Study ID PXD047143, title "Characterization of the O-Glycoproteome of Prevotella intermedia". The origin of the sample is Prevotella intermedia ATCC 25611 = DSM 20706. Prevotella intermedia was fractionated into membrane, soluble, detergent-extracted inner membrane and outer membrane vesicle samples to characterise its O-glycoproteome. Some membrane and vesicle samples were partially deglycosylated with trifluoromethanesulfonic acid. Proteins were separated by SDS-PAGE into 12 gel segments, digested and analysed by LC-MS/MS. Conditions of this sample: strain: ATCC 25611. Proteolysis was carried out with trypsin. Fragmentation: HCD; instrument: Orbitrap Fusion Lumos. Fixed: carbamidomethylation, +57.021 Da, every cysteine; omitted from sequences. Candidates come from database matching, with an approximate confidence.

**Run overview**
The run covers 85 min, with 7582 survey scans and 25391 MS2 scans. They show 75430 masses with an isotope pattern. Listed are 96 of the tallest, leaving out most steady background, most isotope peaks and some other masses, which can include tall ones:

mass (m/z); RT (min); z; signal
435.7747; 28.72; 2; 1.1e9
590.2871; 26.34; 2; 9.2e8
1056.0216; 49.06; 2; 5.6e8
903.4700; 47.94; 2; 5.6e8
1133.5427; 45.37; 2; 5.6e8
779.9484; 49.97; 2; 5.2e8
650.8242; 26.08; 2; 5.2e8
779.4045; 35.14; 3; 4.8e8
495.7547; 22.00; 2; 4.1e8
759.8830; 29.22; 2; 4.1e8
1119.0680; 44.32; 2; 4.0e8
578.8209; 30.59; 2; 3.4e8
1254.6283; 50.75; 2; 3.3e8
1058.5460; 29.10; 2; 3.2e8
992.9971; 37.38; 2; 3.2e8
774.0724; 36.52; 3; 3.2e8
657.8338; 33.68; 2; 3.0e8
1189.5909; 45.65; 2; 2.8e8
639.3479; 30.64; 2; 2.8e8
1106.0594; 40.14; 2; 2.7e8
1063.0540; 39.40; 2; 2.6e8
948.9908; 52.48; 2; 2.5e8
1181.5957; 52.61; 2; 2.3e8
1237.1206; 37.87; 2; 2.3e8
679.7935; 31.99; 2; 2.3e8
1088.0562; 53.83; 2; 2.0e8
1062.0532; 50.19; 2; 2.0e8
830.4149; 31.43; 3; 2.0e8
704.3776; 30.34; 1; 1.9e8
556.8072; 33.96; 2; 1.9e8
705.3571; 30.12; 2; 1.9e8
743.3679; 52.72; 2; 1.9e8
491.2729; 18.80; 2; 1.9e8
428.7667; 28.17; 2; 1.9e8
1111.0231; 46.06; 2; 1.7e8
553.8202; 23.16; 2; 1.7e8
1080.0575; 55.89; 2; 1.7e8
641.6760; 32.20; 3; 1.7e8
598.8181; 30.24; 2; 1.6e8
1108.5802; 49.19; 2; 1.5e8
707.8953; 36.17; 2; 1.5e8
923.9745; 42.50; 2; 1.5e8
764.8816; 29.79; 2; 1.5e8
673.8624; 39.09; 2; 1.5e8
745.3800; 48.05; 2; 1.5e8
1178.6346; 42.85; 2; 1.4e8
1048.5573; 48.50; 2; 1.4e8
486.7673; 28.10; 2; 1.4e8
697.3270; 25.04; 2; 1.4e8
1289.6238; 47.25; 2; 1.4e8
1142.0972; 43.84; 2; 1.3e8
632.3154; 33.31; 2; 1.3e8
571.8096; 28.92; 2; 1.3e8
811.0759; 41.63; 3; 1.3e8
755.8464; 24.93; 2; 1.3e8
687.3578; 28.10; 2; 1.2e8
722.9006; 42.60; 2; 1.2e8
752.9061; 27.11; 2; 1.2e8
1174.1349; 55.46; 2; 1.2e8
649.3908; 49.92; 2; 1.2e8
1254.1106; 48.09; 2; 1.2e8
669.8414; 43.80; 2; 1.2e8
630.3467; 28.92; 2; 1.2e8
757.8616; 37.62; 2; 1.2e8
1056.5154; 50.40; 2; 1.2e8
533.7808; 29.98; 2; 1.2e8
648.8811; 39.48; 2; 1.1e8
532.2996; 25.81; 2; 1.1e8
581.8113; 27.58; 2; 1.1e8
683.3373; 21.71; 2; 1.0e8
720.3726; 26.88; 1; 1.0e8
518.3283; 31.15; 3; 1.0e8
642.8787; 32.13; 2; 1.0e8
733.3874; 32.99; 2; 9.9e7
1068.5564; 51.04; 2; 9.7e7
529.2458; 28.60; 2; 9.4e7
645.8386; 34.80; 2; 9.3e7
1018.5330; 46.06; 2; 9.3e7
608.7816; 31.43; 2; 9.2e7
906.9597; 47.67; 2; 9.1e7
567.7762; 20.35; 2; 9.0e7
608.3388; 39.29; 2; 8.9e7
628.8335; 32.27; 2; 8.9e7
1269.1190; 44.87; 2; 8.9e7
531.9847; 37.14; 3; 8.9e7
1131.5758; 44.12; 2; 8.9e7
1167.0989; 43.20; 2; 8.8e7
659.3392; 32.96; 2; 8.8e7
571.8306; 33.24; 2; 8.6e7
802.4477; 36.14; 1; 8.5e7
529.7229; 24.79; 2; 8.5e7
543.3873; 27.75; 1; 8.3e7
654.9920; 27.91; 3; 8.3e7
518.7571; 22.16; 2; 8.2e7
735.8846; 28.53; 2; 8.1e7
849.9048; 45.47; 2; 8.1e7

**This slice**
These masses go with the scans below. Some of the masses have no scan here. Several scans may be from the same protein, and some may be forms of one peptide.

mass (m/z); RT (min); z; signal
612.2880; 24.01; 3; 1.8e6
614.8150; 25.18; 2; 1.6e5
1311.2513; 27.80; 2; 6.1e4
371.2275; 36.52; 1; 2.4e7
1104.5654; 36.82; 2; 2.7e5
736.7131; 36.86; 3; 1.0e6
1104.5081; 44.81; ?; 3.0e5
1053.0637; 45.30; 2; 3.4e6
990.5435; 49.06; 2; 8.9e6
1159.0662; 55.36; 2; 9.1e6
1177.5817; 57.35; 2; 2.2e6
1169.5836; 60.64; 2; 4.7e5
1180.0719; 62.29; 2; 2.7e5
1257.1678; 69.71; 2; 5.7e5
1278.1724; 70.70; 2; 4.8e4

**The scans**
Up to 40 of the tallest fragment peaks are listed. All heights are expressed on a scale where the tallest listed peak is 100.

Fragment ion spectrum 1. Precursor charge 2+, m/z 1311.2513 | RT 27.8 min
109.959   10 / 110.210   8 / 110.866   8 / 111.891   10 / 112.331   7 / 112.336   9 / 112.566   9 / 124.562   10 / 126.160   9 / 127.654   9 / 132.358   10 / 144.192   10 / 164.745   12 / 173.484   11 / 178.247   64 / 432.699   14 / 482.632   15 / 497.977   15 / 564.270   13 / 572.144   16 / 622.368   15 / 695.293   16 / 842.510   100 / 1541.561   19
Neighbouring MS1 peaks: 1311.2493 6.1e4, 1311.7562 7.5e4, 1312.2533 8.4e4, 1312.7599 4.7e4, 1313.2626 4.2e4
Putative IDs: unidentified

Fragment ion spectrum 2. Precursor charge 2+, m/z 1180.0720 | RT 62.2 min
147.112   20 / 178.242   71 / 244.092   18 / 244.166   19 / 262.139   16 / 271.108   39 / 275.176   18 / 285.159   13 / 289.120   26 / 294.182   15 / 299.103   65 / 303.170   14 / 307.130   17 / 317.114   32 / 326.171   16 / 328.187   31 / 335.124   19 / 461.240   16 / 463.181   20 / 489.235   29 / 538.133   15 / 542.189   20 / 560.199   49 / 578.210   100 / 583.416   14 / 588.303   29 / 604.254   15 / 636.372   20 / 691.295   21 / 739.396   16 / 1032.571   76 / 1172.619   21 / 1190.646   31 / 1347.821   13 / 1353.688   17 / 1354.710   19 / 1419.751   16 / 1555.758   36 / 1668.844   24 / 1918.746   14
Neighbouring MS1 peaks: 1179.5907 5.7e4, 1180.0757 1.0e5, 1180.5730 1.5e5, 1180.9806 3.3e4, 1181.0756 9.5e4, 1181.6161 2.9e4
Putative IDs:
1. [Acetyl]-EYQDILSDYGTPAEVSAALFK 0.85
Protein: Oxidase (CTM50_05380, A0A2D3NCU6)
Ions assigned: 147.112 = y1; 294.182 = y2; 636.372 = y6; 1032.571 = y10; 1190.646 = y12; 1353.688 = y13; 1555.758 = y15; 1668.844 = y16; 335.124 = b2; 463.181 = b3; 578.210 = b4; 691.295 = b5; 1172.619 = y12-H2O; 317.114 = b2-H2O; 560.199 = b4-H2O; 307.130 = a2; 244.092 = int QD

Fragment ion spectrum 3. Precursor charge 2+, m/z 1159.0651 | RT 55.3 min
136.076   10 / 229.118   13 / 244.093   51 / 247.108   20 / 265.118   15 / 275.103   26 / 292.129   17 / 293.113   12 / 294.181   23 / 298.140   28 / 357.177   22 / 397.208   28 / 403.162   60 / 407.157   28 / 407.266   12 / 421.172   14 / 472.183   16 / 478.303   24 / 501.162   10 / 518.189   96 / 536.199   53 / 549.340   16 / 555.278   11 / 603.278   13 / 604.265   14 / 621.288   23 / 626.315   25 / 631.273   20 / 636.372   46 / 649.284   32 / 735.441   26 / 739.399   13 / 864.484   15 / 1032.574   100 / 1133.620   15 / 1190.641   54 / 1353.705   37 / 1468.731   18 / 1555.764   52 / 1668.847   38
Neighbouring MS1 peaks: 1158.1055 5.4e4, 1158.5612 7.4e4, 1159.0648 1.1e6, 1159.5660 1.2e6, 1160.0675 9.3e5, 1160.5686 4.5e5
Relative to scan 2, the neutral mass is about 42.01 Da lighter. The peaks in common include that scan's y2, y6, y10, y12, y13, y15 and y16. Moved by the same mass: scan 2's b2 to 293.113, b3 to 421.172, b4 to 536.199, b5 to 649.284.
Putative IDs:
1. EYQDILSDYGTPAEVSAALFK 0.99
Protein: Oxidase (CTM50_05380, A0A2D3NCU6)
Ions assigned: 294.181 = y2; 407.266 = y3; 478.303 = y4; 549.340 = y5; 636.372 = y6; 735.441 = y7; 864.484 = y8; 1032.574 = y10; 1133.620 = y11; 1190.641 = y12; 1353.705 = y13; 1468.731 = y14; 1555.764 = y15; 1668.847 = y16; 293.113 = b2; 421.172 = b3; 536.199 = b4; 649.284 = b5; 275.103 = b2-H2O; 403.162 = b3-H2O; 518.189 = b4-H2O; 631.273 = b5-H2O; 265.118 = a2; 621.288 = a5; 229.118 = int DI; 244.093 = int QD; 292.129 = int YQ; 298.140 = int PAE; 357.177 = int QDI; 397.208 = int PAEV; 407.157 = int YQD; 555.278 = int PAEVSA; 136.076 = imm Y

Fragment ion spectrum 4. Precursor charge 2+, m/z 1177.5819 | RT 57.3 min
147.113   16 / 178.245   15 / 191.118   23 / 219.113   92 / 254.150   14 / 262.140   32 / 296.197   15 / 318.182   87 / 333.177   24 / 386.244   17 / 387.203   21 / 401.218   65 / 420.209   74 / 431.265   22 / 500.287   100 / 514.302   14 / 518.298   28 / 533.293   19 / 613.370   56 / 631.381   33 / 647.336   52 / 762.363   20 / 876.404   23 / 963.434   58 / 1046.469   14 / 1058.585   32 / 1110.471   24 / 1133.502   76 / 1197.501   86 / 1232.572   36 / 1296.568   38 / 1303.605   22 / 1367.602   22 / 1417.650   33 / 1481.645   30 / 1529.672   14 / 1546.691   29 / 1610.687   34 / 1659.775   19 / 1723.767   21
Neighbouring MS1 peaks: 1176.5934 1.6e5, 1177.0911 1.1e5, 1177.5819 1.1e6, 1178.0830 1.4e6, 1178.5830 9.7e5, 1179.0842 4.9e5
Putative IDs:
1. AFVLSLIENAVSM[Oxidation]SNDNLSADK 0.99
Protein: Oxidase (CTM50_05380, A0A2D3NCU6)
Ions assigned: 147.113 = y1; 262.140 = y2; 333.177 = y3; 420.209 = y4; 533.293 = y5; 647.336 = y6; 762.363 = y7; 876.404 = y8; 963.434 = y9; 1110.471 = y10; 1197.501 = y11; 1296.568 = y12; 1367.602 = y13; 1481.645 = y14; 1610.687 = y15; 1723.767 = y16; 219.113 = b2; 318.182 = b3; 431.265 = b4; 518.298 = b5; 631.381 = b6; 1058.585 = b10; 1046.469 = y10-CH4SO; 1133.502 = y11-CH4SO; 1232.572 = y12-CH4SO; 1303.605 = y13-CH4SO; 1417.650 = y14-CH4SO; 1546.691 = y15-CH4SO; 1659.775 = y16-CH4SO; 500.287 = b5-H2O; 613.370 = b6-H2O; 191.118 = a2

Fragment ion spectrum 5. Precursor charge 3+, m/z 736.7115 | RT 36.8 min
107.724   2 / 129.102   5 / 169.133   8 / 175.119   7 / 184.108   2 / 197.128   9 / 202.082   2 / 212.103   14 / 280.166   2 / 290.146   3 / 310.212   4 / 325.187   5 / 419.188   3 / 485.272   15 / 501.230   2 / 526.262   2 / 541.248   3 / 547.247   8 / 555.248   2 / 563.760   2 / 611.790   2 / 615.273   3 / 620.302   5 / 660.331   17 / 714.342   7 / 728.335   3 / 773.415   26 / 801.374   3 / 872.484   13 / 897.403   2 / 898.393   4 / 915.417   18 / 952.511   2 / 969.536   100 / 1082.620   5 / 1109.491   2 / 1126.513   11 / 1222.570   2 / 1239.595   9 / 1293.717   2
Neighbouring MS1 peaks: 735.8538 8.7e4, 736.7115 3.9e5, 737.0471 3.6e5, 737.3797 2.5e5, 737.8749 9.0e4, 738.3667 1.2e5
Putative IDs:
1. AKDDANVSNPNLPVIIQEDR 0.98
Protein: Lipoprotein (CTM53_03690, A0AAJ3RRU5)
Ions assigned: 175.119 = y1; 290.146 = y2; 419.188 = y3; 547.247 = y4; 660.331 = y5; 773.415 = y6; 872.484 = y7; 969.536 = y8; 485.272 = y8++; 1082.620 = y9; 1293.717 = y11; 501.230 = b5; 615.273 = b6; 714.342 = b7; 801.374 = b8; 915.417 = b9; 1126.513 = b11; 563.760 = b11++; 1239.595 = b12; 620.302 = b12++; 952.511 = y8-NH3; 897.403 = b9-H2O; 898.393 = b9-NH3; 1109.491 = b11-NH3; 555.248 = b11-NH3++; 1222.570 = b12-NH3; 611.790 = b12-NH3++; 169.133 = int PV-CO; 184.108 = int NP-CO; 197.128 = int PV; 202.082 = int SN; 212.103 = int NP; 310.212 = int LPV; 325.187 = int PNL

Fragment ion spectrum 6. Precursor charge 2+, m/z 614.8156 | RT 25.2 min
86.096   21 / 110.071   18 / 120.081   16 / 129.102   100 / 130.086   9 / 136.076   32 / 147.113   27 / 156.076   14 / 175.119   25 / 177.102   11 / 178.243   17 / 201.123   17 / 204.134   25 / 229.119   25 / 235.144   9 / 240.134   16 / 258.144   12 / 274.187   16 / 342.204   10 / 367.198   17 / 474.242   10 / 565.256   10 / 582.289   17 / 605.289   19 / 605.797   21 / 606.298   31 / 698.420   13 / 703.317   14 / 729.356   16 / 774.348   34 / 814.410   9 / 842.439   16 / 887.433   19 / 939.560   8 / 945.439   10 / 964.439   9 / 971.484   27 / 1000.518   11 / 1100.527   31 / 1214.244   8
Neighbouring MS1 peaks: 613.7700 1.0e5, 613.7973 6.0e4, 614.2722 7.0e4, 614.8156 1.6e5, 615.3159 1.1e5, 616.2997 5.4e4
Putative IDs:
1. KEEIFSQYGK 0.99
Protein: Small ribosomal subunit protein uS15 (rpsO, A0A0T7ANA3)
Ions assigned: 147.113 = y1; 204.134 = y2; 367.198 = y3; 582.289 = y5; 729.356 = y6; 842.439 = y7; 971.484 = y8; 1100.527 = y9; 258.144 = b2; 129.102 = y1-H2O; 130.086 = y1-NH3; 565.256 = y5-NH3; 240.134 = b2-H2O; 606.298 = prec-NH3++; 86.096 = imm L/I; 120.081 = imm F; 136.076 = imm Y

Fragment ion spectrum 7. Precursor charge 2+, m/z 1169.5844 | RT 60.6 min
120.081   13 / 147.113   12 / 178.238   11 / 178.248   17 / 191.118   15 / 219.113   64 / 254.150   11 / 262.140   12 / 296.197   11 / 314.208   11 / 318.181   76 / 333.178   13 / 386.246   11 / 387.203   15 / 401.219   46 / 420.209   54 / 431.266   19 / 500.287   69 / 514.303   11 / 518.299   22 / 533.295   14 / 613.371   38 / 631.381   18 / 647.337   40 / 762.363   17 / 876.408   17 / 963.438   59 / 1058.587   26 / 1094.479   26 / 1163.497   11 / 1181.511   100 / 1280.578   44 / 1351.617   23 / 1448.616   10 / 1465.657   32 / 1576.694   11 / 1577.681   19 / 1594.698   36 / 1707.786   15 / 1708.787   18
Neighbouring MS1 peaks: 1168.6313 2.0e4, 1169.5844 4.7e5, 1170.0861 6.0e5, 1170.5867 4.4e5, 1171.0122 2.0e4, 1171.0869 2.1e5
Relative to scan 4, this peptide measures about 15.99 Da lighter. The peaks in common include that scan's y2, y3, y4, y5, y6, y7, y8 and y9. Moved by the same mass: scan 4's y10 to 1094.479, y11 to 1181.511, y12 to 1280.578, y13 to 1351.617, y14 to 1465.657.
Putative IDs:
1. AFVLSLIENAVSMSNDNLSADK 0.99
Protein: Oxidase (CTM50_05380, A0A2D3NCU6)
Ions assigned: 147.113 = y1; 262.140 = y2; 333.178 = y3; 420.209 = y4; 533.295 = y5; 647.337 = y6; 762.363 = y7; 876.408 = y8; 963.438 = y9; 1094.479 = y10; 1181.511 = y11; 1280.578 = y12; 1351.617 = y13; 1465.657 = y14; 1594.698 = y15; 1707.786 = y16; 219.113 = b2; 318.181 = b3; 431.266 = b4; 518.299 = b5; 631.381 = b6; 1058.587 = b10; 1163.497 = y11-H2O; 1576.694 = y15-H2O; 1577.681 = y15-NH3; 500.287 = b5-H2O; 613.371 = b6-H2O; 191.118 = a2; 296.197 = int LSL-H2O; 314.208 = int LSL; 120.081 = imm F; 1708.787 = y16 iso1

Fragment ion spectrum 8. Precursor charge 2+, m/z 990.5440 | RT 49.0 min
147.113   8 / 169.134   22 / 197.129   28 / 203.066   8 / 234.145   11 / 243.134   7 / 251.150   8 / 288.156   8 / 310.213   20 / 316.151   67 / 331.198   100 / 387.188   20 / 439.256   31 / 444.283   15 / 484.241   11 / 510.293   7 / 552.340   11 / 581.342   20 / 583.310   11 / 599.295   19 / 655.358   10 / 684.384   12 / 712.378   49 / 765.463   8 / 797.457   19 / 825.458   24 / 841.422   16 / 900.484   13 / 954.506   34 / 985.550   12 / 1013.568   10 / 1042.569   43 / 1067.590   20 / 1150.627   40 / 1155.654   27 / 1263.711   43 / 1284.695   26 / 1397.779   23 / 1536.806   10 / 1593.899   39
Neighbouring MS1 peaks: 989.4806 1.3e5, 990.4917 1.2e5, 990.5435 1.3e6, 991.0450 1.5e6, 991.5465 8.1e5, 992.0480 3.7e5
Putative IDs:
1. SDIAPVLELGGYAIHIPSK 0.99
Protein: Oxidase (CTM50_05380, A0A2D3NCU6)
Ions assigned: 147.113 = y1; 234.145 = y2; 331.198 = y3; 444.283 = y4; 581.342 = y5; 765.463 = y7; 985.550 = y9; 1042.569 = y10; 1155.654 = y11; 1284.695 = y12; 1397.779 = y13; 1593.899 = y15; 797.457 = y15++; 203.066 = b2; 316.151 = b3; 387.188 = b4; 484.241 = b5; 583.310 = b6; 1536.806 = b15; 288.156 = a3; 169.134 = int PV-CO; 197.129 = int PV; 243.134 = int LE; 251.150 = int IH; 310.213 = int PVL; 439.256 = int PVLE; 552.340 = int PVLEL

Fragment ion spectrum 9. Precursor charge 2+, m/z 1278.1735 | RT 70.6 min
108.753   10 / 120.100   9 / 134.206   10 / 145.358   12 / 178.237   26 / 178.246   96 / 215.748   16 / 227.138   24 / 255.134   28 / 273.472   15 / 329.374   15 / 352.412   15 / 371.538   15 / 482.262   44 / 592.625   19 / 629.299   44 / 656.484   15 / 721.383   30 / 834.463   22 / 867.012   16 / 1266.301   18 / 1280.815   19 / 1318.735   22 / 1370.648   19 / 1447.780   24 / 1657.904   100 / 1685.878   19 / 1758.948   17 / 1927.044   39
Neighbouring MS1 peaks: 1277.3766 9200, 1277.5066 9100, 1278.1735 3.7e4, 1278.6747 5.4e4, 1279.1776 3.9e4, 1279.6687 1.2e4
Putative IDs:
1. [Delta:H(2)C(2)]-DLLNM[Oxidation]PATPLEGVQTVLSTLSSAR 0.40
Protein: Oxidase (CTM50_05380, A0A2D3NCU6), if the peptide is right
Ions assigned: 721.383 = y7; 834.463 = y8; 1318.735 = y13; 1447.780 = y14; 1657.904 = y16; 1758.948 = y17; 1927.044 = y19; 255.134 = b2; 482.262 = b4; 629.299 = b5; 227.138 = a2

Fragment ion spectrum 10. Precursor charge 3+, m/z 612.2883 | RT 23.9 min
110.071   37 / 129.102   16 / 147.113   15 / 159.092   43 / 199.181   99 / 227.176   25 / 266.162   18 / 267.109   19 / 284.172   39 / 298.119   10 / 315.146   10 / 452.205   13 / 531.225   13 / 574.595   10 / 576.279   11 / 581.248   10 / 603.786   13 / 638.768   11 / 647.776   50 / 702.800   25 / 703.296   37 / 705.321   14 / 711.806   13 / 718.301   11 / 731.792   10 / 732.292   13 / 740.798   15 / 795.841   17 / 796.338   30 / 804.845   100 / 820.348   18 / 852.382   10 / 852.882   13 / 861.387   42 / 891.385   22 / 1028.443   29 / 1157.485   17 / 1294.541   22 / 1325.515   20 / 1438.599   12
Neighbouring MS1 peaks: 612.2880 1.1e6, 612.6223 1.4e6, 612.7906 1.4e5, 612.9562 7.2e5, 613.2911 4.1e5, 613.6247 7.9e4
Putative IDs:
1. ILWQHEHADEYEHK 0.99
Protein: Oxidase (CTM50_05380, A0A2D3NCU6)
Ions assigned: 147.113 = y1; 284.172 = y2; 576.279 = y4; 705.321 = y5; 820.348 = y6; 891.385 = y7; 1028.443 = y8; 1157.485 = y9; 1294.541 = y10; 647.776 = y10++; 711.806 = y11++; 804.845 = y12++; 861.387 = y13++; 574.595 = y13+++; 227.176 = b2; 129.102 = y1-H2O; 266.162 = y2-H2O; 638.768 = y10-H2O++; 702.800 = y11-H2O++; 703.296 = y11-NH3++; 795.841 = y12-H2O++; 796.338 = y12-NH3++; 852.382 = y13-H2O++; 852.882 = y13-NH3++; 199.181 = a2; 267.109 = int HE; 315.146 = int WQ; 452.205 = int WQH; 581.248 = int WQHE; 110.071 = imm H; 159.092 = imm W

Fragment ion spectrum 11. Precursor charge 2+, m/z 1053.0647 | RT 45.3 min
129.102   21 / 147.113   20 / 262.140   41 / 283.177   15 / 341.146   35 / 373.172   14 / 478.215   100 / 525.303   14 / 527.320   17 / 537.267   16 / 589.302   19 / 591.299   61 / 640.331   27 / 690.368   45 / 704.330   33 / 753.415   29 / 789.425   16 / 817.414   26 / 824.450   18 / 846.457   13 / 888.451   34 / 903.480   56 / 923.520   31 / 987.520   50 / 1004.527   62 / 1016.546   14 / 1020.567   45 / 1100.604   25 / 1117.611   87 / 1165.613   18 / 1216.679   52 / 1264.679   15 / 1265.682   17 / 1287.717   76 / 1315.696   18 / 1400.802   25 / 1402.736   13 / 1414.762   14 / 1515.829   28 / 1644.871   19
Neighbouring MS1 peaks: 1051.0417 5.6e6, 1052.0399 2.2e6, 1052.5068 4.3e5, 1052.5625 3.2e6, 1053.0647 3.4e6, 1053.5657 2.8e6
Putative IDs:
1. KAM[Oxidation]LEDIAVLTGGVVISEDK isolated at M+1 0.90
Protein: Chaperonin GroEL (groL, A0A246EU22)
Ions assigned: 147.113 = y1; 262.140 = y2; 478.215 = y4; 591.299 = y5; 690.368 = y6; 846.457 = y8; 903.480 = y9; 1004.527 = y10; 1117.611 = y11; 1216.679 = y12; 1287.717 = y13; 1400.802 = y14; 1515.829 = y15; 1644.871 = y16; 589.302 = b5; 704.330 = b6; 817.414 = b7; 888.451 = b8; 987.520 = b9; 1100.604 = b10; 1315.696 = b13; 1414.762 = b14; 129.102 = y1-H2O; 373.172 = y3-H2O; 283.177 = b3-CH4SO; 525.303 = b5-CH4SO; 640.331 = b6-CH4SO; 753.415 = b7-CH4SO; 824.450 = b8-CH4SO; 923.520 = b9-CH4SO; 1020.567 = prec-CH4SO++

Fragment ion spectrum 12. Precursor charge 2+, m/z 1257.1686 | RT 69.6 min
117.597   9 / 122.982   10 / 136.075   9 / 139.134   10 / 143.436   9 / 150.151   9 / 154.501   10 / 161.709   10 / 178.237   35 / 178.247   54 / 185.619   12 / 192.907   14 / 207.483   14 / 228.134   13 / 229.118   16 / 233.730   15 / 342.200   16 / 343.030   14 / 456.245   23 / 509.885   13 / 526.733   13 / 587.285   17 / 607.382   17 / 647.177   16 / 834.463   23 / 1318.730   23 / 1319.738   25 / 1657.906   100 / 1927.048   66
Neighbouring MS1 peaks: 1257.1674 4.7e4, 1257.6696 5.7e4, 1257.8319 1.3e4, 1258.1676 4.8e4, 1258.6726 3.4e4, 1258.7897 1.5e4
Putative IDs:
1. DLLNMPATPLEGVQTVLSTLSSAR 0.90
Protein: Oxidase (CTM50_05380, A0A2D3NCU6)
Ions assigned: 834.463 = y8; 1318.730 = y13; 1657.906 = y16; 1927.048 = y19; 229.118 = b2; 342.200 = b3; 456.245 = b4; 587.285 = b5; 228.134 = int LN; 1319.738 = y13 iso1

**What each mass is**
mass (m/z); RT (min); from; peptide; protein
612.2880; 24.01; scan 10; ILWQHEHADEYEHK; Oxidase (A0A2D3NCU6)
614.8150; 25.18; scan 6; KEEIFSQYGK; rpsO
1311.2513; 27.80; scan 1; not assigned; -
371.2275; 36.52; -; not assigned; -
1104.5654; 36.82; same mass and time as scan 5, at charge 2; AKDDANVSNPNLPVIIQEDR; Lipoprotein (A0AAJ3RRU5)
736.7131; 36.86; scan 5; AKDDANVSNPNLPVIIQEDR; Lipoprotein (A0AAJ3RRU5)
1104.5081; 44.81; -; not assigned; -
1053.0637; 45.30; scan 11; KAM[Oxidation]LEDIAVLTGGVVISEDK isolated at M+1; groL
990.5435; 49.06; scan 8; SDIAPVLELGGYAIHIPSK; Oxidase (A0A2D3NCU6)
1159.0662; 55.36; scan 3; EYQDILSDYGTPAEVSAALFK; Oxidase (A0A2D3NCU6)
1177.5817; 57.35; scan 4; AFVLSLIENAVSM[Oxidation]SNDNLSADK; Oxidase (A0A2D3NCU6)
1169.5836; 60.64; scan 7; AFVLSLIENAVSMSNDNLSADK; Oxidase (A0A2D3NCU6)
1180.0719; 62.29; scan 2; [Acetyl]-EYQDILSDYGTPAEVSAALFK; Oxidase (A0A2D3NCU6)
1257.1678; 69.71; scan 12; DLLNMPATPLEGVQTVLSTLSSAR; Oxidase (A0A2D3NCU6)
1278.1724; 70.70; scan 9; [Delta:H(2)C(2)]-DLLNM[Oxidation]PATPLEGVQTVLSTLSSAR (only a guess); Oxidase (A0A2D3NCU6), if the peptide is right

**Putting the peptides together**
- Scans 2, 3, 4, 7, 8, 10 and 12: 5 peptides of Oxidase (CTM50_05380, A0A2D3NCU6). These scans cover residues 31-51, 66-87, 97-120 and 186-218 of its 233 residues. Scan 9 may belong here too.